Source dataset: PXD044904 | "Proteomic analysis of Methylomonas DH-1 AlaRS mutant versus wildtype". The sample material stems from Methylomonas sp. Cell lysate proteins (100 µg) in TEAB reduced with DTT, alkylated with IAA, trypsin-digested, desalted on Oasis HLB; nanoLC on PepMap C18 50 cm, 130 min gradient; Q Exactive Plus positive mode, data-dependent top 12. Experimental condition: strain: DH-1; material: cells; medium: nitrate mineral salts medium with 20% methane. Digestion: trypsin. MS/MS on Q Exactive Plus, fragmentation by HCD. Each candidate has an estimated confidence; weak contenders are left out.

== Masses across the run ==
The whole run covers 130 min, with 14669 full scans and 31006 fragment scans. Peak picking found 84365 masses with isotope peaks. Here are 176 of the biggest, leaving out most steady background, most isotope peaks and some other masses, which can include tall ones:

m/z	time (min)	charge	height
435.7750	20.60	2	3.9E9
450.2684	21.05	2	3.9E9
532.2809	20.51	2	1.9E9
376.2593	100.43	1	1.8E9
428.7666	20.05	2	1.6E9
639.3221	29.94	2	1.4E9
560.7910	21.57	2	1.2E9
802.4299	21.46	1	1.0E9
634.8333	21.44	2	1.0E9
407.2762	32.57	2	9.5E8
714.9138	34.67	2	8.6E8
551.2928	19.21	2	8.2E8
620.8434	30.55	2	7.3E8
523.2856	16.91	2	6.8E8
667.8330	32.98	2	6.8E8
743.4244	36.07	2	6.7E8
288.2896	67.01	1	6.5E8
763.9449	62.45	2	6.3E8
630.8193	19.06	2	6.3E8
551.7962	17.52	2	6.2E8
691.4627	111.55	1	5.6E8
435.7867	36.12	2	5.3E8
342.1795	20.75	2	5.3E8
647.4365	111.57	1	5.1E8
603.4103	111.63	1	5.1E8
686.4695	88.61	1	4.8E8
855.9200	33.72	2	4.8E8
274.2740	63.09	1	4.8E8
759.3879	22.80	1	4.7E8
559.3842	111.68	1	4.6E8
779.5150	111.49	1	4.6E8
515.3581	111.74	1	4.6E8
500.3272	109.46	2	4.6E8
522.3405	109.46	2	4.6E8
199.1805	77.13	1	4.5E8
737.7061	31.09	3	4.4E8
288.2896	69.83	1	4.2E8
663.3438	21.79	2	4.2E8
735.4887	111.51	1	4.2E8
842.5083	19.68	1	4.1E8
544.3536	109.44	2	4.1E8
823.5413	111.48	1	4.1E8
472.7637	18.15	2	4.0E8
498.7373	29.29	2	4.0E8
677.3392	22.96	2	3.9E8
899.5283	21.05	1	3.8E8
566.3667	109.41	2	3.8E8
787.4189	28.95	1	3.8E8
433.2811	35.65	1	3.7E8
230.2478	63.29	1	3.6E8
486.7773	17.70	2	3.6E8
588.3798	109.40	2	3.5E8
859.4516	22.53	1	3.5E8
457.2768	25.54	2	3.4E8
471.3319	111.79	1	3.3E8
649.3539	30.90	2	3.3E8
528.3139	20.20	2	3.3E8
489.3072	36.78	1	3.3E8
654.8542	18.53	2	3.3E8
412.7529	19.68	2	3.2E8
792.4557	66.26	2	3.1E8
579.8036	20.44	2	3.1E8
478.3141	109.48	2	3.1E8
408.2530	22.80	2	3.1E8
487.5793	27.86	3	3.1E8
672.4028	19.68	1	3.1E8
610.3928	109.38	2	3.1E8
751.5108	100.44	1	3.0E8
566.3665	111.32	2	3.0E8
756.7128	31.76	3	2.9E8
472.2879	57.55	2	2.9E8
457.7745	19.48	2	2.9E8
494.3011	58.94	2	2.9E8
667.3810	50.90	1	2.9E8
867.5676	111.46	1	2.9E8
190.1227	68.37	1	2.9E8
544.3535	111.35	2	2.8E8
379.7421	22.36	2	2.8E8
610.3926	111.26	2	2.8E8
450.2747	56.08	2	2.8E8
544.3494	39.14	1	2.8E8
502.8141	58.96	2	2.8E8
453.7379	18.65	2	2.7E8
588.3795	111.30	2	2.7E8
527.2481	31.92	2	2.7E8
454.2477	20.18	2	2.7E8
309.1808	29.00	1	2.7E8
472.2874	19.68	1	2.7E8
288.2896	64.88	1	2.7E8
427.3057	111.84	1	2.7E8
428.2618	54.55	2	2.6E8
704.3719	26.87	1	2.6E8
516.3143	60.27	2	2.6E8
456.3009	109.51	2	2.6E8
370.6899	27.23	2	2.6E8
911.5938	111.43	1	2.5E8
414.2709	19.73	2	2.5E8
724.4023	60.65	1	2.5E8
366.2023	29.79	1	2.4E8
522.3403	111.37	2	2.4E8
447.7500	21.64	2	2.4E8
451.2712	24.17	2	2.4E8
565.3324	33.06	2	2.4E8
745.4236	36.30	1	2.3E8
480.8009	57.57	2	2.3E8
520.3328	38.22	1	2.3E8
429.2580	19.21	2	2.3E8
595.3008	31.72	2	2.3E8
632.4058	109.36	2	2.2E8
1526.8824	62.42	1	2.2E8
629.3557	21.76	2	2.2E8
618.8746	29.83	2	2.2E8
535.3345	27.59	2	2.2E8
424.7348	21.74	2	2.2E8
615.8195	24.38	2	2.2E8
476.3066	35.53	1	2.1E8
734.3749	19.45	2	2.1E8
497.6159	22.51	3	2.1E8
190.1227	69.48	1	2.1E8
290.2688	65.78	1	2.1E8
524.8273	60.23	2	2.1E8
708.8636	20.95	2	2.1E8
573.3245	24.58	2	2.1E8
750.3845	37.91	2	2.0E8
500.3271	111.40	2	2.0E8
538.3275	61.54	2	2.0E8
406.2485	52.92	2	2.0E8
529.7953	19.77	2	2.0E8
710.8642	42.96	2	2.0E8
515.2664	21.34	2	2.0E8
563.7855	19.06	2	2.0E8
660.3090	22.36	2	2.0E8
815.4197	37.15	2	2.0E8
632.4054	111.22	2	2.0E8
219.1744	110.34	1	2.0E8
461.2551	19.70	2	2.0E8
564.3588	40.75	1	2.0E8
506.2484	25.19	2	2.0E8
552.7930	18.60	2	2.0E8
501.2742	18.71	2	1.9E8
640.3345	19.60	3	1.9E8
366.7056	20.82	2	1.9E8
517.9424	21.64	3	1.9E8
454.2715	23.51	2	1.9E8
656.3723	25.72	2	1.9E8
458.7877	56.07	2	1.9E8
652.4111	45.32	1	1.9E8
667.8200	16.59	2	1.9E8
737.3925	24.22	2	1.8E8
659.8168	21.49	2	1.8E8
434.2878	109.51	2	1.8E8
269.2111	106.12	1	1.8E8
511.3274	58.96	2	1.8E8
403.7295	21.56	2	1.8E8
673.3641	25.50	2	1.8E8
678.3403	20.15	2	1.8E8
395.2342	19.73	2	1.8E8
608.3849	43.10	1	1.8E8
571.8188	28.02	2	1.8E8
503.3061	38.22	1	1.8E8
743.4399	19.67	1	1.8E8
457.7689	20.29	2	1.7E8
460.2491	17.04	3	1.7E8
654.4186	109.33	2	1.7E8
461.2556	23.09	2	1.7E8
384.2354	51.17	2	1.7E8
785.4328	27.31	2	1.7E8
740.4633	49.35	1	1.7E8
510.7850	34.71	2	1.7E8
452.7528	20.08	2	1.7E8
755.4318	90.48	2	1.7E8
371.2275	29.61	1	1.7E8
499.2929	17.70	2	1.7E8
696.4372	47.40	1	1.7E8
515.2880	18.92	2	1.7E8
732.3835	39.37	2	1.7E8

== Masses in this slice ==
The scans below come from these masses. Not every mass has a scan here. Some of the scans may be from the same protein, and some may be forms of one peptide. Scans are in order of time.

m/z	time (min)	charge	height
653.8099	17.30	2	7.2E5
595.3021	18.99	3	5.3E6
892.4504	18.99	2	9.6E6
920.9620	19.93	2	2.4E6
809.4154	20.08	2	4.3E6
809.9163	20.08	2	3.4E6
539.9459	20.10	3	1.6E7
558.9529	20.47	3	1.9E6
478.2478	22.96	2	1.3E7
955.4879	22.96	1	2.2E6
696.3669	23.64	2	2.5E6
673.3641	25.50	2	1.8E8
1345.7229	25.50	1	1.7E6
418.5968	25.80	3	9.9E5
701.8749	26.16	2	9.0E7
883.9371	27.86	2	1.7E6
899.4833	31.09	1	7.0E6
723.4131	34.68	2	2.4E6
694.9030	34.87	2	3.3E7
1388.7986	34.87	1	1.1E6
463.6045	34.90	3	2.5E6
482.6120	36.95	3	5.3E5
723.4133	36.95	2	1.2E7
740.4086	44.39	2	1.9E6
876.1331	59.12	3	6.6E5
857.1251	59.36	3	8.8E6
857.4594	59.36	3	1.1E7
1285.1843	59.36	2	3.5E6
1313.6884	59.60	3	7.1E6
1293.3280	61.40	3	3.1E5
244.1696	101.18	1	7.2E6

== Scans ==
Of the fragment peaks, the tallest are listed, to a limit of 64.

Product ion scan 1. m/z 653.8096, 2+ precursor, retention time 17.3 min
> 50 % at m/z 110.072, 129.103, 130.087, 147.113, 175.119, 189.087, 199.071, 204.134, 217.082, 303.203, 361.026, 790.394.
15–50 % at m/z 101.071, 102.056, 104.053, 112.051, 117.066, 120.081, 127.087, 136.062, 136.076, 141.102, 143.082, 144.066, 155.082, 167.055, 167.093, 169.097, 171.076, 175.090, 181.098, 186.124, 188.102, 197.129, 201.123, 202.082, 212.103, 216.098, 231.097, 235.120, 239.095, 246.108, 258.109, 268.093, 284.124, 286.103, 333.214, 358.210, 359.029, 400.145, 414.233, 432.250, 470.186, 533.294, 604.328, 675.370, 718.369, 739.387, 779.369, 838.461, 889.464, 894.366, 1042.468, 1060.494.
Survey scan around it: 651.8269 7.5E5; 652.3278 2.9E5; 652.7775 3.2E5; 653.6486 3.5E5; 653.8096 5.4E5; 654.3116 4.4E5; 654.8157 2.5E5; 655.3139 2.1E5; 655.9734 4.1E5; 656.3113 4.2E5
Matches:
#1 N[+0.9840]TSNVDAATEVGK (near certain)
Protein: Large ribosomal subunit protein uL18 (rplR, A0A177N205, Methylomonas koyamae)
Annotated peaks: 129.103 [y1-H2O]; 147.113 [y1]; 790.394 [y8]; 189.087 [a2]; 204.134 [y2]; 130.087 [y1-NH3]; 217.082 [b2]; 199.071 [b2-H2O]; 303.203 [y3]; 675.370 [y7]; 186.124 [y2-H2O]; 533.294 [y5]; 604.328 [y6]; 286.103 [b3-H2O]; 432.250 [y4]; 889.464 [y9]; 400.145 [b4-H2O]; 258.109 [int. DAA]; 102.056 [E immonium]; 414.233 [y4-H2O]

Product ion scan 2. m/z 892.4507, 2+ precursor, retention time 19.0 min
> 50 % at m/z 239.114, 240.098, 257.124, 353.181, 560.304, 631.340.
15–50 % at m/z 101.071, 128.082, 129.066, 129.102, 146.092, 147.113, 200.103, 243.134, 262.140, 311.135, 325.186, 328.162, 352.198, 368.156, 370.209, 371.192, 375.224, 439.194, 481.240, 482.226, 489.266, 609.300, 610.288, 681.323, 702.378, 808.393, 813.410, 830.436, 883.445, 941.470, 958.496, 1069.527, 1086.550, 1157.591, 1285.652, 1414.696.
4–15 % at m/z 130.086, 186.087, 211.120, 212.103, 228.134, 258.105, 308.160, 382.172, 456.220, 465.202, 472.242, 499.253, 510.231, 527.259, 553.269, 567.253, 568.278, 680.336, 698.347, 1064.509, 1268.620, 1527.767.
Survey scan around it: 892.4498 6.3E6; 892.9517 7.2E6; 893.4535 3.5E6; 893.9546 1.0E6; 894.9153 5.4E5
Matches:
#1 QQLEQAQQQAAANLDK (near certain)
Protein: Protein GrpE (grpE, A0A291ILT0, Methylomonas koyamae)
Annotated peaks: 240.098 [b2-NH3]; 257.124 [b2]; 353.181 [b3-NH3]; 631.340 [y6]; 239.114 [b2-H2O]; 560.304 [y5]; 262.140 [y2]; 702.378 [y7]; 489.266 [y4]; 243.134 [int. LE]; 1157.591 [y11]; 101.071 [a1]; 482.226 [b4-NH3]; 681.323 [b6-NH3]; 375.224 [y3]; 481.240 [b4-H2O]; 147.113 [y1]; 941.470 [y9-NH3]; 370.209 [b3]; 328.162 [int. QAQ]; 352.198 [b3-H2O]; 371.192 [int. QLE]; 830.436 [y8]; 958.496 [y9]; 813.410 [y8-NH3]; 1069.527 [y10-NH3]; 1086.550 [y10]; 609.300 [b5-H2O]; 129.102 [y1-H2O]; 1285.652 [y12]; 883.445 [parent-H2O²⁺]; 808.393 [b7-H2O]; 610.288 [b5-NH3]; 1414.696 [y13]; 200.103 [int. QA]; 680.336 [b6-H2O]; 499.253 [b4]; 456.220 [int. QAQQ]; 1268.620 [y12-NH3]; 472.242 [y4-NH3]; 1527.767 [y14]; 130.086 [y1-NH3]; 186.087 [int. AN]; 228.134 [int. NL]; 698.347 [b6]; 1064.509 [b9-H2O]

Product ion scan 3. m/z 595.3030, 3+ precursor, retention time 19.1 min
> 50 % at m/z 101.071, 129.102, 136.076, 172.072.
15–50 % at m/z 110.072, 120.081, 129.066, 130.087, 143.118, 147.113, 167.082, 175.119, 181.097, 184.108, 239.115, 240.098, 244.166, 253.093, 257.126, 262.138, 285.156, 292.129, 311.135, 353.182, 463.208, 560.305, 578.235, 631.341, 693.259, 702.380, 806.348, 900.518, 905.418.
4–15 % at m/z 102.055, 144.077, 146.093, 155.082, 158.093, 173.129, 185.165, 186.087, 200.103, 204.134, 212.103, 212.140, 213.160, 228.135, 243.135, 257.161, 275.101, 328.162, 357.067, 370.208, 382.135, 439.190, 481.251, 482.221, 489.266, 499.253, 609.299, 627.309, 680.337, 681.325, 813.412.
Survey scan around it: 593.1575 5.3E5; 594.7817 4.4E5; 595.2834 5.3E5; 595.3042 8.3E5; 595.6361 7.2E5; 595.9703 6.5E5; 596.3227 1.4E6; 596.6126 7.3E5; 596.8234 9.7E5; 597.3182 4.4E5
Same neutral mass as scan 2, at another charge and at about the same time. Recurring here: scan 2's b3, b4, y1, y2, y4, y5, y6 and y7.
Matches:
#1 QQLEQAQQQAAANLDK (near certain)
Protein: Protein GrpE (grpE, A0A291ILT0, Methylomonas koyamae)
Annotated peaks: 101.071 [a1]; 129.102 [y1-H2O]; 240.098 [b2-NH3]; 702.380 [y7]; 257.126 [b2]; 631.341 [y6]; 147.113 [y1]; 353.182 [b3-NH3]; 130.087 [y1-NH3]; 239.115 [b2-H2O]; 560.305 [y5]; 262.138 [y2]; 627.309 [b5]; 609.299 [b5-H2O]; 489.266 [y4]; 499.253 [b4]; 482.221 [b4-NH3]; 102.055 [E immonium]; 370.208 [b3]; 813.412 [y8-NH3]; 680.337 [b6-H2O]; 328.162 [int. QAQ]; 681.325 [b6-NH3]

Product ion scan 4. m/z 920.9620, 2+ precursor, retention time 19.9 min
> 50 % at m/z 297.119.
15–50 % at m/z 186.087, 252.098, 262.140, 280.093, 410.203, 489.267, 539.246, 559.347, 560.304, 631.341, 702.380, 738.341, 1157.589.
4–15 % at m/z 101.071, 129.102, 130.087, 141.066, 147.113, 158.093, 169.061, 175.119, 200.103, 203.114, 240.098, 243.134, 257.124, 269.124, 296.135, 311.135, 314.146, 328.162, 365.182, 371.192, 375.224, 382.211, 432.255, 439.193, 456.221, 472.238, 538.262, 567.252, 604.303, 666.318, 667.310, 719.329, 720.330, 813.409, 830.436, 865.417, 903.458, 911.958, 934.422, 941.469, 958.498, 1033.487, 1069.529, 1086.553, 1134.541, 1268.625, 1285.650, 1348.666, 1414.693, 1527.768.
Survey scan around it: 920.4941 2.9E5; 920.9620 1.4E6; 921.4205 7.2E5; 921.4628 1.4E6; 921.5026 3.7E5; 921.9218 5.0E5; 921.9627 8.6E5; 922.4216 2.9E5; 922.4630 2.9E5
Matches: none found

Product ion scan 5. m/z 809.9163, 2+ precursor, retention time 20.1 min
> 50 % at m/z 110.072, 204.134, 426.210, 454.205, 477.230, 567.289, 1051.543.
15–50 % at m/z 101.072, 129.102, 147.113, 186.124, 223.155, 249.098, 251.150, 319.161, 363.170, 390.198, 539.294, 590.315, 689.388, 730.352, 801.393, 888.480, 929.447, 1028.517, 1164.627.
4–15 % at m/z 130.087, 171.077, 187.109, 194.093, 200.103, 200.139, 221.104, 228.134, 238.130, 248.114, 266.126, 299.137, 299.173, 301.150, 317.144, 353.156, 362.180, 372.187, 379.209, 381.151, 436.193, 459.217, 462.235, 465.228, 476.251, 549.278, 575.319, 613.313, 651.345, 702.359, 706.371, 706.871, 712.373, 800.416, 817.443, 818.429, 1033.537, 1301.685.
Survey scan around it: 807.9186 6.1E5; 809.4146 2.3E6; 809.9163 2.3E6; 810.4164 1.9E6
Matches:
#1 TSQHIYAQVLSADGK at M+1 (near certain)
Protein: Large ribosomal subunit protein uL18 (rplR, A0A177N205, Methylomonas koyamae)
Annotated peaks: 454.205 [b4]; 204.134 [y2]; 110.072 [H immonium]; 1051.543 [y10]; 477.230 [y5]; 567.289 [b5]; 426.210 [a4]; 101.072 [Q immonium]; 319.161 [y3]; 129.102 [y1-H2O]; 590.315 [y6]; 888.480 [y9]; 1164.627 [y11]; 223.155 [int. HI-CO]; 390.198 [y4]; 929.447 [b8]; 539.294 [a5]; 251.150 [int. HI]; 801.393 [b7]; 147.113 [y1]; 1028.517 [b9]; 689.388 [y7]; 730.352 [b6]; 186.124 [y2-H2O]; 363.170 [int. YAQ]; 817.443 [y8]; 130.087 [y1-NH3]; 651.345 [y12²⁺]; 462.235 [int. YAQV]; 1301.685 [y12]; 266.126 [int. QH]; 299.173 [int. AQV]; 800.416 [parent-H2O²⁺]; 436.193 [b4-H2O]; 549.278 [b5-H2O]; 459.217 [y5-H2O]; 353.156 [int. SQH]; 301.150 [y3-H2O]; 1033.537 [y10-H2O]; 706.871 [y13-H2O²⁺ M+1]; 200.103 [int. AQ]; 706.371 [y13-H2O²⁺]; 171.077 [b2-H2O]; 465.228 [b8²⁺]; 299.137 [b3-H2O]; 228.134 [int. QV]; 379.209 [int. QHI]; 372.187 [y4-H2O]; 476.251 [int. IYAQ]; 187.109 [y2-NH3]; 317.144 [b3]; 200.139 [int. QV-CO]; 702.359 [a6]; 238.130 [int. QH-CO]

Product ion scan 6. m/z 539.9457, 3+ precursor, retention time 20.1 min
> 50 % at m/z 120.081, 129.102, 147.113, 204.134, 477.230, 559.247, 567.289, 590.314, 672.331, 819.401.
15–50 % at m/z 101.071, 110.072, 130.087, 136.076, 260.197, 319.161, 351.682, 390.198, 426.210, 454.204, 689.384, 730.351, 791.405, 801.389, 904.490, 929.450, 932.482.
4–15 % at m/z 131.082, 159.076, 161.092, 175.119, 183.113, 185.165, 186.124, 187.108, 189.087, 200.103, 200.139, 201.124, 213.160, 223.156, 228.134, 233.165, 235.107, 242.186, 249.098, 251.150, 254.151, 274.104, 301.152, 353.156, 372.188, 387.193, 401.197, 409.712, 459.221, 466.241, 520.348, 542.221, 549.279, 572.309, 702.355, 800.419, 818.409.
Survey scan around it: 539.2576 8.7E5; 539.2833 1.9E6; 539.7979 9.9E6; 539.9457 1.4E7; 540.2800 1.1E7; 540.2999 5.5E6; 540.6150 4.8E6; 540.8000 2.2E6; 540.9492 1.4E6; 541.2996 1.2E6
Matches:
#1 TSQHIYAQVLSADGK (near certain)
Protein: Large ribosomal subunit protein uL18 (rplR, A0A177N205, Methylomonas koyamae)
Annotated peaks: 477.230 [y5]; 204.134 [y2]; 129.102 [y1-H2O]; 590.314 [y6]; 147.113 [y1]; 567.289 [b5]; 454.204 [b4]; 319.161 [y3]; 136.076 [Y immonium]; 130.087 [y1-NH3]; 801.389 [b7]; 730.351 [b6]; 110.072 [H immonium]; 390.198 [y4]; 101.071 [Q immonium]; 689.384 [y7]; 929.450 [b8]; 426.210 [a4]; 186.124 [y2-H2O]; 159.076 [int. SA]; 183.113 [int. LS-H2O]; 201.124 [int. LS]; 200.103 [int. AQ]; 185.165 [int. VL-CO]; 466.241 [int. SQHI]; 200.139 [int. QV-CO]; 459.221 [y5-H2O]; 353.156 [int. SQH]; 161.092 [a2]; 251.150 [int. HI]; 274.104 [int. SAD]; 301.152 [y3-H2O]; 223.156 [int. HI-CO]; 800.419 [y8-NH3]; 572.309 [y6-H2O]; 401.197 [b7²⁺]; 549.279 [b5-H2O]; 189.087 [b2]; 213.160 [int. VL]; 235.107 [int. YA]; 702.355 [a6]; 131.082 [int. SA-CO]; 372.188 [y4-H2O]; 187.108 [y2-NH3]; 228.134 [int. QV]
Likely also present: REGTDLFLK/2 at m/z 539.80, with 260.197 [y2]; 520.348 [y4]; 559.247 [b5]; 672.331 [b6]; 819.401 [b7]; 932.482 [b8]

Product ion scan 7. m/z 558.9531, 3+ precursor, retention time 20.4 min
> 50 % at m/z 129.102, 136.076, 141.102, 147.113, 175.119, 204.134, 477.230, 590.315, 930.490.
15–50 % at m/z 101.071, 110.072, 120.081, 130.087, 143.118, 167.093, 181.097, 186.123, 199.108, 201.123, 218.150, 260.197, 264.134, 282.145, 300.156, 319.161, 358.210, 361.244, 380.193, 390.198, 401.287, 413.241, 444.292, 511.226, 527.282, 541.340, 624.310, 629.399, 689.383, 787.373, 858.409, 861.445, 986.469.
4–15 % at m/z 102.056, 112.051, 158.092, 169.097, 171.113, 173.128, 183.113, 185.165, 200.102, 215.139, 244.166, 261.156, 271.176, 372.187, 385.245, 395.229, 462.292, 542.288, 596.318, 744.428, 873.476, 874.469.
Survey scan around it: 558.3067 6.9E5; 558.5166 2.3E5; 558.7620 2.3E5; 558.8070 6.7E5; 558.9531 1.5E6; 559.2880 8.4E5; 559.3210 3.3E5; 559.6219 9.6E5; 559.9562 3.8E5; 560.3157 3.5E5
Matches:
#1 [+57.0215]-TSQHIYAQVLSADGK (toss-up)
#2 TSQH[+57.0215]IYAQVLSADGK (long shot)
The peaks do not settle the modification site.
Protein: Large ribosomal subunit protein uL18 (rplR, A0A177N205, Methylomonas koyamae), if the peptide is right
Annotated peaks under the best match: 129.102 [y1-H2O]; 136.076 [Y immonium]; 204.134 [y2]; 477.230 [y5]; 147.113 [y1]; 590.315 [y6]; 101.071 [Q immonium]; 624.310 [b5]; 511.226 [b4]; 186.123 [y2-H2O]; 319.161 [y3]; 110.072 [H immonium]; 130.087 [y1-NH3]; 787.373 [b6]; 858.409 [b7]; 390.198 [y4]; 689.383 [y7]; 986.469 [b8]; 372.187 [y4-H2O]; 596.318 [a5]

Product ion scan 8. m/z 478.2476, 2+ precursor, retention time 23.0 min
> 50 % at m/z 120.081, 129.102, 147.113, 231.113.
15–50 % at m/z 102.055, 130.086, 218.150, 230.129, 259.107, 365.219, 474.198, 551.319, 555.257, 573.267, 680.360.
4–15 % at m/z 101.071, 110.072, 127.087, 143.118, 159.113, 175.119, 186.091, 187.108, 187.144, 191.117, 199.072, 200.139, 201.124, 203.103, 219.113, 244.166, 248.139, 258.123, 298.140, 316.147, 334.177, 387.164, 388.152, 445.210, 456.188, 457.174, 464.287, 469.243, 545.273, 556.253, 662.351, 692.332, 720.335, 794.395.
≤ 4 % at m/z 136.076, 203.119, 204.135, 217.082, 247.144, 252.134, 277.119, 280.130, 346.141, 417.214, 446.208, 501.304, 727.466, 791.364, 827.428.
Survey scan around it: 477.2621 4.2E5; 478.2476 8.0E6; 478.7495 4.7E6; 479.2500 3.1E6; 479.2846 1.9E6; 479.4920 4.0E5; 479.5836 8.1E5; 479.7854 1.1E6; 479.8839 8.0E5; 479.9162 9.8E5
Matches:
#1 QFESVFAK (near certain)
Protein: Protein GrpE (grpE, A0A291ILT0, Methylomonas koyamae)
Annotated peaks: 120.081 [F immonium]; 147.113 [y1]; 129.102 [y1-H2O]; 218.150 [y2]; 365.219 [y3]; 130.086 [y1-NH3]; 102.055 [E immonium]; 551.319 [y5]; 259.107 [b2-NH3]; 680.360 [y6]; 474.198 [b4-H2O]; 573.267 [b5-H2O]; 258.123 [b2-H2O]; 720.335 [b6-H2O]; 101.071 [a1]; 662.351 [y6-H2O]; 248.139 [a2]; 469.243 [parent-H2O²⁺]; 199.072 [int. ES-H2O]; 200.139 [y2-H2O]; 334.177 [int. SVF]; 464.287 [y4]; 387.164 [b3-H2O]; 187.108 [int. SV]; 201.124 [y2-NH3]; 191.117 [int. FA-CO]; 159.113 [int. SV-CO]; 219.113 [int. FA]; 388.152 [b3-NH3]; 247.144 [int. VF]; 217.082 [int. ES]; 827.428 [y7]; 277.119 [int. FE]

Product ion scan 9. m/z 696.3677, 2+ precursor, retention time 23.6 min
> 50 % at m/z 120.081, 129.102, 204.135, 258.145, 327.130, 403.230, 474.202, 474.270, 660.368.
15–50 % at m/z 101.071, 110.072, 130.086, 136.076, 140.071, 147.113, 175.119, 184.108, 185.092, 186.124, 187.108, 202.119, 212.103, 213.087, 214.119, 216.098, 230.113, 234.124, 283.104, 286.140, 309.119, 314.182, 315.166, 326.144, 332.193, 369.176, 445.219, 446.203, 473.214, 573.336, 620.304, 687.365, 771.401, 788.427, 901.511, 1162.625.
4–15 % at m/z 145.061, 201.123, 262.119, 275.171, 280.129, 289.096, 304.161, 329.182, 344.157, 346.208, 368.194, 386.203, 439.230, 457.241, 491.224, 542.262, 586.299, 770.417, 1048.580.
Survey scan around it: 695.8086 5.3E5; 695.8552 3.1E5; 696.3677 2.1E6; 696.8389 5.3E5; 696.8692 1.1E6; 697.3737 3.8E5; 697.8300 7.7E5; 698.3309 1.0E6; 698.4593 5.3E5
Matches:
#1 QTNFIQSVAAQGK (near certain)
Protein: 2-dehydro-3-deoxyphosphooctonate aldolase (kdsA, A0A177NQI5, Methylomonas koyamae)
Annotated peaks: 258.145 [int. SVA]; 327.130 [b3-NH3]; 204.135 [y2]; 129.102 [y1-H2O]; 120.081 [F immonium]; 660.368 [y7]; 474.270 [y5]; 403.230 [y4]; 474.202 [b4-NH3]; 788.427 [y8]; 771.401 [y8-NH3]; 101.071 [a1]; 332.193 [y3]; 315.166 [y3-NH3]; 901.511 [y9]; 230.113 [b2]; 213.087 [b2-NH3]; 212.103 [b2-H2O]; 473.214 [b4-H2O]; 573.336 [y6]; 147.113 [y1]; 314.182 [y3-H2O]; 326.144 [b3-H2O]; 186.124 [y2-H2O]; 202.119 [a2]; 216.098 [int. TN]; 187.108 [y2-NH3]; 234.124 [int. NF-CO]; 130.086 [y1-NH3]; 687.365 [parent-H2O²⁺]; 1162.625 [y11]; 770.417 [y8-H2O]; 344.157 [b3]; 586.299 [b5-H2O]; 262.119 [int. NF]; 457.241 [y5-NH3]; 491.224 [b4]; 329.182 [int. IQS]; 1048.580 [y10]; 386.203 [y4-NH3]

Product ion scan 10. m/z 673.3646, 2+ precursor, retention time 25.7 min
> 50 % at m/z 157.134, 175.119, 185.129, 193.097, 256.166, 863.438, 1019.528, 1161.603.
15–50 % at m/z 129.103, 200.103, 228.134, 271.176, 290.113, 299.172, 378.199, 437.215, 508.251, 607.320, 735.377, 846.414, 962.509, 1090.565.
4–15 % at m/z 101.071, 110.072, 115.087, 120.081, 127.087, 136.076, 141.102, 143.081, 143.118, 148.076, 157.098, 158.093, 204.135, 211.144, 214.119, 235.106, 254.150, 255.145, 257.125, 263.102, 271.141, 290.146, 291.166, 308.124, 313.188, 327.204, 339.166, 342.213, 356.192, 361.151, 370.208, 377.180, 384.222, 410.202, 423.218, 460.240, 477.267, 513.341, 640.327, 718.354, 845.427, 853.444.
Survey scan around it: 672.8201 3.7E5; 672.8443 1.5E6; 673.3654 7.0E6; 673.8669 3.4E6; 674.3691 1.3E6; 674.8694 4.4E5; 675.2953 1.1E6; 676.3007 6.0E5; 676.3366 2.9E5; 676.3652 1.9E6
Matches:
#1 AIAAGVQQVAFDR (near certain)
Protein: Large ribosomal subunit protein uL18 (rplR, A0A177N205, Methylomonas koyamae)
Annotated peaks: 157.134 [a2]; 185.129 [b2]; 1019.528 [y9]; 863.438 [y7]; 175.119 [y1]; 1161.603 [y11]; 256.166 [b3]; 1090.565 [y10]; 508.251 [y4]; 735.377 [y6]; 607.320 [y5]; 129.103 [int. GV-CO]; 200.103 [int. AAG]; 846.414 [y7-NH3]; 962.509 [y8]; 228.134 [int. VQ]; 437.215 [y3]; 299.172 [int. QVA]; 290.146 [y2]; 143.081 [int. AA]; 263.102 [int. FD]; 423.218 [y7-H2O²⁺]; 257.125 [int. QQ]; 718.354 [y6-NH3]; 356.192 [int. VQQ]; 384.222 [b5]; 845.427 [y7-H2O]; 235.106 [int. FD-CO]; 120.081 [F immonium]; 101.071 [Q immonium]; 327.204 [b4]; 313.188 [int. IAAG]; 115.087 [int. AA-CO]; 158.093 [y1-NH3]; 157.098 [int. GV]

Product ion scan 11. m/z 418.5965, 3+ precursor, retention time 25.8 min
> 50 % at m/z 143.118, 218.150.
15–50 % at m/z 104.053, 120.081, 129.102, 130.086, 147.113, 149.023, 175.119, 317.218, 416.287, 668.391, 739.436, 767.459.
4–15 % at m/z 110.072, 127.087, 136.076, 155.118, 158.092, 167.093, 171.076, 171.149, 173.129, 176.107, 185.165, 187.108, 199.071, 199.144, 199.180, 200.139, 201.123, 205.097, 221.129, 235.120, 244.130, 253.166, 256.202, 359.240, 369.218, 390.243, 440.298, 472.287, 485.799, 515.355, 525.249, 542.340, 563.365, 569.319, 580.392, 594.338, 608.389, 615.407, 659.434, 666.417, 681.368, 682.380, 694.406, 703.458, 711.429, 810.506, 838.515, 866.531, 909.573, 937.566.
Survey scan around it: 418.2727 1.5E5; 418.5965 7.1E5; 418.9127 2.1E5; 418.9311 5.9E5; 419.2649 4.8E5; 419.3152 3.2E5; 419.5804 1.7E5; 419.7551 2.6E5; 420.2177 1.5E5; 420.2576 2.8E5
Matches:
#1 [+57.0215]-LLRPAMVVVAK (very likely)
Protein: Protein GrpE (grpE, A0A291ILT0, Methylomonas koyamae)
Annotated peaks: 143.118 [a1]; 218.150 [y2]; 129.102 [y1-H2O]; 147.113 [y1]; 130.086 [y1-NH3]; 317.218 [y3]; 739.436 [b6]; 104.053 [M immonium]; 416.287 [y4]; 608.389 [b5]; 199.144 [int. VV]; 200.139 [y2-H2O]; 580.392 [a5]; 171.149 [int. VV-CO]; 201.123 [y2-NH3]; 542.340 [y10²⁺]; 256.202 [a2]; 909.573 [a8]; 515.355 [y5]; 711.429 [a6]; 937.566 [b8]; 440.298 [b3]; 485.799 [y9²⁺]

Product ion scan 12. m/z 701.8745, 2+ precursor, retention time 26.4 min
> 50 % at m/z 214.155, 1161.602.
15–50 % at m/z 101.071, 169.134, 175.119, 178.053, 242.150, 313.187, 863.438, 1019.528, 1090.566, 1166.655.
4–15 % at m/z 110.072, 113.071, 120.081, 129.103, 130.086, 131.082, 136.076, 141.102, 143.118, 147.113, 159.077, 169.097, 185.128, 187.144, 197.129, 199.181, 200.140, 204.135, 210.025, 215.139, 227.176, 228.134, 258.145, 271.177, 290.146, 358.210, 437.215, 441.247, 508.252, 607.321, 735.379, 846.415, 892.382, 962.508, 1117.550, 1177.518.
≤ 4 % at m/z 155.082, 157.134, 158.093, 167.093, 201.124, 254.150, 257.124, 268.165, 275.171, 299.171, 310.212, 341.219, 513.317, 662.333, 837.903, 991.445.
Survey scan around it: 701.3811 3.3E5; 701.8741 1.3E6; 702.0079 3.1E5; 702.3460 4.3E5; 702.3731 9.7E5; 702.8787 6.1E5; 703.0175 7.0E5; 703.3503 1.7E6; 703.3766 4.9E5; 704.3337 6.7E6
Compared with scan 10, the neutral mass is about 57.02 Da heavier. Shared peaks include that scan's y4, y5, y6, y7, y8, y9, y10 and y11. Moved by the same mass: that scan's b2 to 242.150, b3 to 313.187, b5 to 441.247.
Matches:
#1 [+57.0215]-AIAAGVQQVAFDR (likely)
Protein: Large ribosomal subunit protein uL18 (rplR, A0A177N205, Methylomonas koyamae), if the peptide is right
Annotated peaks: 214.155 [a2]; 1161.602 [y11]; 101.071 [a1]; 242.150 [b2]; 175.119 [y1]; 1019.528 [y9]; 313.187 [b3]; 1090.566 [y10]; 863.438 [y7]; 508.252 [y4]; 735.379 [y6]; 607.321 [y5]; 962.508 [y8]; 120.081 [F immonium]; 290.146 [y2]; 846.415 [y7-NH3]; 437.215 [y3]; 441.247 [b5]; 228.134 [int. VQ]; 200.140 [int. VQ-CO]; 185.128 [int. IA]; 158.093 [y1-NH3]; 257.124 [int. QQ]; 299.171 [int. QVA]; 157.134 [int. IA-CO]

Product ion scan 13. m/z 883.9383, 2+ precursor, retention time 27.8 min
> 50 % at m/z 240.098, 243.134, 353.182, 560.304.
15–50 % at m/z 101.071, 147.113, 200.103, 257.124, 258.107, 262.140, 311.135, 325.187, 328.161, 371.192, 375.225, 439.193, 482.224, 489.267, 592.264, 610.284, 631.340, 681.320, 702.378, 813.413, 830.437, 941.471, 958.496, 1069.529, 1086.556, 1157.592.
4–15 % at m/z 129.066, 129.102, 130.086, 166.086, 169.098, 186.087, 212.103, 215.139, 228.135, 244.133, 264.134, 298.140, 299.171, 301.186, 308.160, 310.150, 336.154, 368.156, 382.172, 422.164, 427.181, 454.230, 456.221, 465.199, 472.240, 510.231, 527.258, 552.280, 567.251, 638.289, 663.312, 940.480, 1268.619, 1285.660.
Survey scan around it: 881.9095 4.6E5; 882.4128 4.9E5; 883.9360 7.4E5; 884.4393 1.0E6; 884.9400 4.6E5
Against scan 2, this peptide measures about 17.02 Da lighter. The peaks in common include scan 2's y5, y6, y7, y8, y9, y10, y11 and y12. Shifted by that mass: that scan's b2 to 240.098, b3 to 353.182, b4 to 482.224, b6 to 681.320.
Matches:
#1 [-17.0265]-QQLEQAQQQAAANLDK (near certain)
Protein: Protein GrpE (grpE, A0A291ILT0, Methylomonas koyamae)
Annotated peaks: 353.182 [b3]; 240.098 [b2]; 243.134 [int. LE]; 560.304 [y5]; 262.140 [y2]; 631.340 [y6]; 489.267 [y4]; 482.224 [b4]; 681.320 [b6]; 702.378 [y7]; 325.187 [a3]; 1157.592 [y11]; 371.192 [int. QLE]; 328.161 [int. QAQ]; 375.225 [y3]; 200.103 [int. QA]; 830.437 [y8]; 941.471 [y9-NH3]; 257.124 [int. QQ]; 147.113 [y1]; 813.413 [y8-NH3]; 958.496 [y9]; 258.107 [int. EQ]; 1069.529 [y10-NH3]; 101.071 [Q immonium]; 610.284 [b5]; 1086.556 [y10]; 129.102 [y1-H2O]; 212.103 [a2]; 456.221 [int. QAQQ]; 130.086 [y1-NH3]; 472.240 [y4-NH3]; 465.199 [b4-NH3]; 186.087 [int. AN]; 215.139 [int. LE-CO]; 1268.619 [y12-NH3]; 663.312 [b6-H2O]; 1285.660 [y12]; 228.135 [int. NL]; 336.154 [b3-NH3]; 454.230 [a4]; 940.480 [y9-H2O]; 299.171 [int. ANL]

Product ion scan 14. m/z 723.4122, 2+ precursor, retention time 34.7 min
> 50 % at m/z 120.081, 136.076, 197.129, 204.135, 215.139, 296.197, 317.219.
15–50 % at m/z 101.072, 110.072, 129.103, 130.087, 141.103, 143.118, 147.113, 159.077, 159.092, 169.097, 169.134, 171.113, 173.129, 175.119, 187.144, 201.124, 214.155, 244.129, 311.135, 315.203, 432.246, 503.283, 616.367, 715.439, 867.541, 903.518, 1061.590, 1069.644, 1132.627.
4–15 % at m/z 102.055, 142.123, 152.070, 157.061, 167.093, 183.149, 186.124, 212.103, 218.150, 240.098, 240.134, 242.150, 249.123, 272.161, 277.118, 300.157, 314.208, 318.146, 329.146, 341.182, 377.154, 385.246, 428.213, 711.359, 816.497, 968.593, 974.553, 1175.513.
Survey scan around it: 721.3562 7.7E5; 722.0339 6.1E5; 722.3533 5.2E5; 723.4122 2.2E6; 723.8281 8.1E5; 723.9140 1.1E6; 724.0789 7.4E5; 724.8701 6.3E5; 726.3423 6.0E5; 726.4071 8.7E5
Matches:
#1 LTVASASTVLADIK[+57.0215] (long shot)
#2 LTVASASTVLAD[+57.0215]IK (long shot)
The peaks do not settle the modification site.
Protein: a variant or close relative of Large ribosomal subunit protein uL18 (rplR, A0A177N205, Methylomonas koyamae), if the peptide is right
Annotated peaks under the best match: 317.219 [y2]; 197.129 [b2-H2O]; 296.197 [b3-H2O]; 204.135 [y1]; 215.139 [b2]; 187.144 [a2]; 616.367 [y5]; 503.283 [y4]; 432.246 [y3]; 903.518 [y8]; 1061.590 [y10]; 1132.627 [y11]; 715.439 [y6]; 314.208 [b3]; 974.553 [y9]; 272.161 [int. TVA]; 300.157 [int. LAD]; 385.246 [b4]; 186.124 [y1-H2O]

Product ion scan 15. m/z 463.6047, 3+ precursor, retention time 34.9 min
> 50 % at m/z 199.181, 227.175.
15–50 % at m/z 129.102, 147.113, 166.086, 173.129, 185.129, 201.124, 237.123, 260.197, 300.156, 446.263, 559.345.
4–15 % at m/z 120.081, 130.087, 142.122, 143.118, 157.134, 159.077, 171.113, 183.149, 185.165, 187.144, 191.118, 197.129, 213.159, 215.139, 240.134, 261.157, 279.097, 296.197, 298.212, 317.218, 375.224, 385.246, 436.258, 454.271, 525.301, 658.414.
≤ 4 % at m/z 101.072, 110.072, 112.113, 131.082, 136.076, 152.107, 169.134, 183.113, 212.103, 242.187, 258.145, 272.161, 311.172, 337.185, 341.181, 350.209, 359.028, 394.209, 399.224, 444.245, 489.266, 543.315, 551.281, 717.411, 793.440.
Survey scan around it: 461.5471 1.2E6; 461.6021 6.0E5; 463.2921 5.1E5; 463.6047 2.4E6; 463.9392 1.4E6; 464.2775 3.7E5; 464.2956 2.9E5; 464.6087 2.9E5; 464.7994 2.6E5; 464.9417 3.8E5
Matches:
#1 LTVASASTVLADIK (near certain)
Protein: a variant or close relative of Large ribosomal subunit protein uL18 (rplR, A0A177N205, Methylomonas koyamae)
Annotated peaks: 260.197 [y2]; 559.345 [y5]; 147.113 [y1]; 300.156 [int. LAD]; 446.263 [y4]; 129.102 [y1-H2O]; 187.144 [a2]; 215.139 [b2]; 130.087 [y1-NH3]; 658.414 [y6]; 385.246 [b4]; 375.224 [y3]; 296.197 [b3-H2O]; 197.129 [b2-H2O]; 240.134 [int. VAS-H2O]; 525.301 [b6-H2O]; 454.271 [b5-H2O]; 543.315 [b6]; 258.145 [int. VAS]; 399.224 [int. VLAD]; 242.187 [y2-H2O]; 272.161 [int. TVA]

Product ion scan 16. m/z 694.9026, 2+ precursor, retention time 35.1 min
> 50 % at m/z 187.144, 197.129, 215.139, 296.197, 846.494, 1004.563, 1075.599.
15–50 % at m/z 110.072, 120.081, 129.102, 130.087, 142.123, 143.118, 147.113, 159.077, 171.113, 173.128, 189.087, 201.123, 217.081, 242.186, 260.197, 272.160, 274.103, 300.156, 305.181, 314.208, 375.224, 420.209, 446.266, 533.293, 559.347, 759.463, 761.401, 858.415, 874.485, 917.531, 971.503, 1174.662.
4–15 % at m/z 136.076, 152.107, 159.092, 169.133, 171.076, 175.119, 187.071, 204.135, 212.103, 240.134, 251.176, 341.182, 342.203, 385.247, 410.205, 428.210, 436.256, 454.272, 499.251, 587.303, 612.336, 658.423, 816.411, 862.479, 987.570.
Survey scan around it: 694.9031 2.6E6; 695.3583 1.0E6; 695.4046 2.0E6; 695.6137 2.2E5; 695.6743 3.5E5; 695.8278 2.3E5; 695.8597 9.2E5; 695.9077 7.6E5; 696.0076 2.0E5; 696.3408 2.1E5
Same neutral mass as scan 15, at another charge and at about the same time. Recurring here: scan 15's b2, b4, y1, y2, y3, y4 and y5.
Matches:
#1 LTVASASTVLADIK (near certain)
Protein: a variant or close relative of Large ribosomal subunit protein uL18 (rplR, A0A177N205, Methylomonas koyamae)
Annotated peaks: 197.129 [b2-H2O]; 296.197 [b3-H2O]; 215.139 [b2]; 1004.563 [y10]; 1075.599 [y11]; 187.144 [a2]; 846.494 [y8]; 129.102 [y1-H2O]; 260.197 [y2]; 559.347 [y5]; 201.123 [int. TV]; 173.128 [int. TV-CO]; 147.113 [y1]; 143.118 [int. VA-CO]; 446.266 [y4]; 189.087 [int. ST]; 171.113 [int. VA]; 917.531 [y9]; 1174.662 [y12]; 375.224 [y3]; 300.156 [int. LAD]; 272.160 [int. TVA]; 759.463 [y7]; 130.087 [y1-NH3]; 314.208 [b3]; 159.077 [int. AS]; 242.186 [y2-H2O]; 187.071 [int. AD]; 385.247 [b4]; 612.336 [b7-H2O]; 171.076 [int. ST-H2O]

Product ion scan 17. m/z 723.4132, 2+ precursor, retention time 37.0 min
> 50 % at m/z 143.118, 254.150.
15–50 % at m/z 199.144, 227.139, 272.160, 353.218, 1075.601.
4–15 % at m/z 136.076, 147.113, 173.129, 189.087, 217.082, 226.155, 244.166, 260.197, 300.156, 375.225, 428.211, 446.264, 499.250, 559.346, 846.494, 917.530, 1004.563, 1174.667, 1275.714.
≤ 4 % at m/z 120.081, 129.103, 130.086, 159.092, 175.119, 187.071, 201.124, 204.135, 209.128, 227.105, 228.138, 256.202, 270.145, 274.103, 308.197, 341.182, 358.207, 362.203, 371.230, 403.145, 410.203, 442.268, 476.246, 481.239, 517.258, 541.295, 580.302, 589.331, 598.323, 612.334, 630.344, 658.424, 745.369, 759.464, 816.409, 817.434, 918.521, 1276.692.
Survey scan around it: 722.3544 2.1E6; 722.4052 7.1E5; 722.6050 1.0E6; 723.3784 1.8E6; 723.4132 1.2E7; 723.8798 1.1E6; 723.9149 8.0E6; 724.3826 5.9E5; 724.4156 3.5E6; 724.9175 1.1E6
Against scan 15, the neutral mass is about 57.02 Da heavier. Recurring here: that scan's y1, y2, y3, y4 and y5. Moved by the same mass: that scan's b2 to 272.160, b4 to 442.268.
Matches:
#1 [+57.0215]-LTVASASTVLADIK (very likely)
Protein: a variant or close relative of Large ribosomal subunit protein uL18 (rplR, A0A177N205, Methylomonas koyamae)
Annotated peaks: 143.118 [a1]; 254.150 [b2-H2O]; 353.218 [b3-H2O]; 272.160 [b2]; 1075.601 [y11]; 244.166 [a2]; 1174.667 [y12]; 559.346 [y5]; 1004.563 [y10]; 260.197 [y2]; 446.264 [y4]; 846.494 [y8]; 917.530 [y9]; 375.225 [y3]; 147.113 [y1]; 300.156 [int. LAD]; 173.129 [int. TV-CO]; 1275.714 [y13]; 189.087 [int. ST]; 442.268 [b4]; 371.230 [b3]; 759.464 [y7]; 201.124 [int. TV]; 129.103 [y1-H2O]; 130.086 [y1-NH3]; 187.071 [int. AD]

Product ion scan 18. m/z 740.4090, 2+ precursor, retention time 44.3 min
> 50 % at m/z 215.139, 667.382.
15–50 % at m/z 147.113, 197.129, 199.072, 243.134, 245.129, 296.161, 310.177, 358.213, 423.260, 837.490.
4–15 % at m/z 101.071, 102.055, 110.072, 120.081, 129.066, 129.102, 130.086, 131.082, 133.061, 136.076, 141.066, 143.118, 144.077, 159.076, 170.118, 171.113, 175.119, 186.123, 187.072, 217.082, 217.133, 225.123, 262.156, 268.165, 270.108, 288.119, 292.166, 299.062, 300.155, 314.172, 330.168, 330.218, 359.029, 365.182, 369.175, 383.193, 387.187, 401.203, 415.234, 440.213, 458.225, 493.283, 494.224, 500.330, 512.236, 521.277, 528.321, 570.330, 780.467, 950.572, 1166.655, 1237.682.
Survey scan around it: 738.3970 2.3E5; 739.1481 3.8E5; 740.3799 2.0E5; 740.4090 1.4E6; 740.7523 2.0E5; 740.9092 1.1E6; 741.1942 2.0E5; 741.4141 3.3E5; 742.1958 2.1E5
Matches:
#1 EIASELGIPFIYK (near certain)
Protein: 2-dehydro-3-deoxyphosphooctonate aldolase (kdsA, A0A177NQI5, Methylomonas koyamae)
Annotated peaks: 215.139 [a2]; 667.382 [y5]; 245.129 [int. PF]; 358.213 [int. IPF]; 243.134 [b2]; 310.177 [y2]; 837.490 [y7]; 199.072 [int. SE-H2O]; 423.260 [y3]; 147.113 [y1]; 296.161 [b3-H2O]; 143.118 [int. LG-CO]; 225.123 [b2-H2O]; 120.081 [F immonium]; 950.572 [y8]; 270.108 [int. ASE-H2O]; 102.055 [a1]; 136.076 [Y immonium]; 141.066 [int. AS-H2O]; 217.133 [int. PF-CO]; 129.102 [y1-H2O]; 217.082 [int. SE]; 383.193 [b4-H2O]; 415.234 [int. GIPF]; 159.076 [int. AS]; 268.165 [int. GIP]; 521.277 [int. PFIY]; 288.119 [int. ASE]; 314.172 [b3]; 1166.655 [y10]; 512.236 [b5-H2O]; 1237.682 [y11]; 171.113 [int. LG]; 131.082 [int. AS-CO]; 387.187 [int. SELG]; 780.467 [y6]; 292.166 [y2-H2O]; 130.086 [y1-NH3]; 401.203 [b4]; 570.330 [y4]; 300.155 [int. ELG]; 330.168 [int. SEL]

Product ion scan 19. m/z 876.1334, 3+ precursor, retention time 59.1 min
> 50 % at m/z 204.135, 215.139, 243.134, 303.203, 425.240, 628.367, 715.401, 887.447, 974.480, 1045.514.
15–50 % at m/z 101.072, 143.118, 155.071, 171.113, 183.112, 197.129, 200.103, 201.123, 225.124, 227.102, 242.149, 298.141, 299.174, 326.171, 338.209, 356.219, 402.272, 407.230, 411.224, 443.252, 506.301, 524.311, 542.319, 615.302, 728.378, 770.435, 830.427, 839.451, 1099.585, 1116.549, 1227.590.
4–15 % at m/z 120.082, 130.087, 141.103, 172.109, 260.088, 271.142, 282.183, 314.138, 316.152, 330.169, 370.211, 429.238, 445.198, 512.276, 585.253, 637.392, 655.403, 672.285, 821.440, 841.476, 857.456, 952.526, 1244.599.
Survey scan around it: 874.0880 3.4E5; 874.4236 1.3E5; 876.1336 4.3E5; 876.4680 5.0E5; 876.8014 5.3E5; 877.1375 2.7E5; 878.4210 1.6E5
Matches: no peptide assigned

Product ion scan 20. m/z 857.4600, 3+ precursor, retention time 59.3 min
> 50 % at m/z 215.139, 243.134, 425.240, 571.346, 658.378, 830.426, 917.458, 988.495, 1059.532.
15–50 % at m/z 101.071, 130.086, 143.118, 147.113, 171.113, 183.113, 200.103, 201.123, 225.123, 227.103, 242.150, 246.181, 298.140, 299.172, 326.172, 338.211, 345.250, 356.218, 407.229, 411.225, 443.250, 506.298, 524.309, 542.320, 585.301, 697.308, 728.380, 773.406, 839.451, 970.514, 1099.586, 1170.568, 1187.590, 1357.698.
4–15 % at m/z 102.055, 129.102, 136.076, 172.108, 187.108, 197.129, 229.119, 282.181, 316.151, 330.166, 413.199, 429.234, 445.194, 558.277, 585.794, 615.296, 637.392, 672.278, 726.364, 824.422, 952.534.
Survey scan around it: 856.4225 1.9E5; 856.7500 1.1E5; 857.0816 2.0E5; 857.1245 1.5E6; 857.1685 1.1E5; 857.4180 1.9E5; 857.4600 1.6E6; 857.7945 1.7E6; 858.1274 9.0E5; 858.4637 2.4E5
Matches:
#1 ELLSVLDSLELGIQAASGDSPEVVK at M+1 (near certain)
Protein: Protein GrpE (grpE, A0A291ILT0, Methylomonas koyamae)
Annotated peaks: 917.458 [y9]; 243.134 [b2]; 988.495 [y10]; 830.426 [y8]; 215.139 [a2]; 658.378 [y6]; 571.346 [y5]; 1059.532 [y11]; 425.240 [b4-H2O]; 524.309 [b5-H2O]; 147.113 [y1]; 246.181 [y2]; 326.172 [int. PEV]; 143.118 [int. LG-CO]; 1170.568 [y12-NH3]; 227.103 [int. PE]; 101.071 [Q immonium]; 356.218 [b3]; 1187.590 [y12]; 298.140 [int. LDS-H2O]; 773.406 [y7]; 171.113 [int. LG]; 225.123 [b2-H2O]; 130.086 [y1-NH3]; 201.123 [int. LS]; 345.250 [y3]; 338.211 [b3-H2O]; 839.451 [b8-H2O]; 443.250 [b4]; 200.103 [int. QA]; 242.150 [int. IQ]; 542.320 [b5]; 299.172 [int. GIQ]; 183.113 [int. LS-H2O]; 1099.586 [b10]; 1357.698 [y14]; 129.102 [y1-H2O]; 187.108 [int. SV]; 316.151 [int. LDS]; 102.055 [a1]; 429.234 [int. LDSL]; 229.119 [int. LD]; 445.194 [int. DSLE]; 637.392 [b6-H2O]; 330.166 [int. SLE]; 952.534 [b9-H2O]; 172.108 [int. QA-CO]

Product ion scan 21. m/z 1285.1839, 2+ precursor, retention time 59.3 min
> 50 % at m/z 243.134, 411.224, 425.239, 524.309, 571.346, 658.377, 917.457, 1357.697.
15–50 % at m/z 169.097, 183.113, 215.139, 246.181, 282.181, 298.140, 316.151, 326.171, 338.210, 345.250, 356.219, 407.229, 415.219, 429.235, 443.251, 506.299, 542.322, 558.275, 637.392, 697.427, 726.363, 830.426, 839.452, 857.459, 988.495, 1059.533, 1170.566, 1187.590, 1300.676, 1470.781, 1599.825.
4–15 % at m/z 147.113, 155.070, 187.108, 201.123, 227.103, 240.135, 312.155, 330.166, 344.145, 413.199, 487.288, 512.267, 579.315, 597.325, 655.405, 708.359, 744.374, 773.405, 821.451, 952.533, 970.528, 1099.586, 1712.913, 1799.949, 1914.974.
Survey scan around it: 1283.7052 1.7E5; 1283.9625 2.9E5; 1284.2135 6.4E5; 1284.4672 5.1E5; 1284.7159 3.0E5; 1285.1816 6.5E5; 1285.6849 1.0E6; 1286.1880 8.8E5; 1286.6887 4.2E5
Matches:
#1 ELLSVLDSLELGIQAASGDSPEVVK (near certain)
Protein: Protein GrpE (grpE, A0A291ILT0, Methylomonas koyamae)
Annotated peaks: 658.377 [y6]; 1357.697 [y14]; 571.346 [y5]; 425.239 [b4-H2O]; 524.309 [b5-H2O]; 243.134 [b2]; 917.457 [y9]; 1470.781 [y15]; 1059.533 [y11]; 988.495 [y10]; 1187.590 [y12]; 830.426 [y8]; 1599.825 [y16]; 1170.566 [y12-NH3]; 839.452 [b8-H2O]; 356.219 [b3]; 215.139 [a2]; 326.171 [int. PEV]; 246.181 [y2]; 542.322 [b5]; 1300.676 [y13]; 443.251 [b4]; 298.140 [int. LDS-H2O]; 429.235 [int. LDSL]; 338.210 [b3-H2O]; 169.097 [int. SV-H2O]; 857.459 [b8]; 415.219 [int. SVLD]; 345.250 [y3]; 183.113 [int. LS-H2O]; 637.392 [b6-H2O]; 316.151 [int. LDS]; 187.108 [int. SV]; 227.103 [int. PE]; 201.123 [int. LS]; 952.533 [b9-H2O]; 1914.974 [y19]; 147.113 [y1]; 655.405 [b6]; 312.155 [int. SLE-H2O]; 773.405 [y7]; 1799.949 [y18]; 1099.586 [b10]; 330.166 [int. SLE]; 1712.913 [y17]

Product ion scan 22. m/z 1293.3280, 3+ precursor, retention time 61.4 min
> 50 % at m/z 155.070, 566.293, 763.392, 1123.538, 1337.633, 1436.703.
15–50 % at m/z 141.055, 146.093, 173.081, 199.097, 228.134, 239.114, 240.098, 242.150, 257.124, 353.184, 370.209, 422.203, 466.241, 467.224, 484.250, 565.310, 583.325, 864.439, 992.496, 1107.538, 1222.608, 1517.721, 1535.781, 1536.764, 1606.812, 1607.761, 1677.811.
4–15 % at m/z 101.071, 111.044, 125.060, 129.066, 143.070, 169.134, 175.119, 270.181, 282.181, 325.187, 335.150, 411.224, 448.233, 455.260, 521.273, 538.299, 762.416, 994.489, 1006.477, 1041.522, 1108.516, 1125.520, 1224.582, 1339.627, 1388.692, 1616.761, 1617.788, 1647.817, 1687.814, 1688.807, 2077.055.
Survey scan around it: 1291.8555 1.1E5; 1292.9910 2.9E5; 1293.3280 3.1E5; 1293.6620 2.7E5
Matches:
#1 QQLNVPVLTDVHEDTPLAEVAAVVDVMQTPAFLC[+57.0215]R at M+2 (very likely)
Protein: 2-dehydro-3-deoxyphosphooctonate aldolase (kdsA, A0A177NQI5, Methylomonas koyamae)
Annotated peaks: 566.293 [b5-NH3]; 763.392 [y6]; 1436.703 [y12]; 1123.538 [y9]; 1337.633 [y11]; 864.439 [y7]; 467.224 [b4-NH3]; 992.496 [y8]; 565.310 [b5-H2O]; 240.098 [b2-NH3]; 1222.608 [y10]; 228.134 [int. LN]; 257.124 [b2]; 1606.812 [y14]; 466.241 [b4-H2O]; 370.209 [b3]; 353.184 [b3-NH3]; 1535.781 [y13]; 583.325 [b5]; 239.114 [b2-H2O]; 242.150 [int. QL]; 484.250 [b4]; 175.119 [y1]; 448.233 [y3]; 282.181 [int. PLA]; 335.150 [y2]; 411.224 [int. PLAE]; 1041.522 [b19-H2O²⁺]; 762.416 [b7-NH3]; 270.181 [int. AVV]; 455.260 [int. QLNV]; 101.071 [a1]

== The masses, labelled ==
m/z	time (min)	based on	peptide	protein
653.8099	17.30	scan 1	N[+0.9840]TSNVDAATEVGK	rplR
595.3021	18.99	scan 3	QQLEQAQQQAAANLDK	grpE
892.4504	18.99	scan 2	QQLEQAQQQAAANLDK	grpE
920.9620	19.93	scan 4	no label	-
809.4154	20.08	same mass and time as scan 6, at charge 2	TSQHIYAQVLSADGK	rplR
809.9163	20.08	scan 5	TSQHIYAQVLSADGK at M+1	rplR
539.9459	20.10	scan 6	TSQHIYAQVLSADGK	rplR
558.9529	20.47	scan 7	[+57.0215]-TSQHIYAQVLSADGK (only a guess)	rplR, if the peptide is right
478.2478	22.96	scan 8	QFESVFAK	grpE
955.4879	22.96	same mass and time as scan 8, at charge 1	QFESVFAK	grpE
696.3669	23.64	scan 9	QTNFIQSVAAQGK	kdsA
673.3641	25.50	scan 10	AIAAGVQQVAFDR	rplR
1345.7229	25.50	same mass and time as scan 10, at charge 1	AIAAGVQQVAFDR	rplR
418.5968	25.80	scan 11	[+57.0215]-LLRPAMVVVAK	grpE
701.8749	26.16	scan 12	[+57.0215]-AIAAGVQQVAFDR (uncertain)	rplR, if the peptide is right
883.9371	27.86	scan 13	[-17.0265]-QQLEQAQQQAAANLDK	grpE
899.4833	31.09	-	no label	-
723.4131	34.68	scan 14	LTVASASTVLADIK[+57.0215] (only a guess)	a variant or close relative of rplR, if the peptide is right
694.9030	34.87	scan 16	LTVASASTVLADIK	a variant or close relative of rplR
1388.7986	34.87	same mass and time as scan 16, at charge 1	LTVASASTVLADIK	a variant or close relative of rplR
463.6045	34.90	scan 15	LTVASASTVLADIK	a variant or close relative of rplR
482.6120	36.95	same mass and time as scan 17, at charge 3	[+57.0215]-LTVASASTVLADIK	a variant or close relative of rplR
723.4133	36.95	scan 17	[+57.0215]-LTVASASTVLADIK	a variant or close relative of rplR
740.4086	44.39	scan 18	EIASELGIPFIYK	kdsA
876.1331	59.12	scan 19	no label	-
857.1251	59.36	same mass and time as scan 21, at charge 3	ELLSVLDSLELGIQAASGDSPEVVK	grpE
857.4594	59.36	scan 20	ELLSVLDSLELGIQAASGDSPEVVK at M+1	grpE
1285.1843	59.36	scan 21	ELLSVLDSLELGIQAASGDSPEVVK	grpE
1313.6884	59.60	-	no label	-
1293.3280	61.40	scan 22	QQLNVPVLTDVHEDTPLAEVAAVVDVMQTPAFLC[+57.0215]R at M+2	kdsA
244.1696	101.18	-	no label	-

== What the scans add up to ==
- Scans 1, 5, 6, 10, 15, 16 and 17: 4 peptides of Large ribosomal subunit protein uL18 (rplR, A0A177N205, Methylomonas koyamae) or of its close relatives. Scans 7, 12 and 14 may belong here too.
- Scans 2, 3, 8, 11, 13, 20 and 21: 4 peptides of Protein GrpE (grpE, A0A291ILT0, Methylomonas koyamae). These scans cover residues 49-64, 97-121, 132-139 and 187-197 of its 212 residues.
- Scans 9, 18 and 22: 3 peptides of 2-dehydro-3-deoxyphosphooctonate aldolase (kdsA, A0A177NQI5, Methylomonas koyamae). These scans cover residues 38-50 and 81-128 of its 277 residues.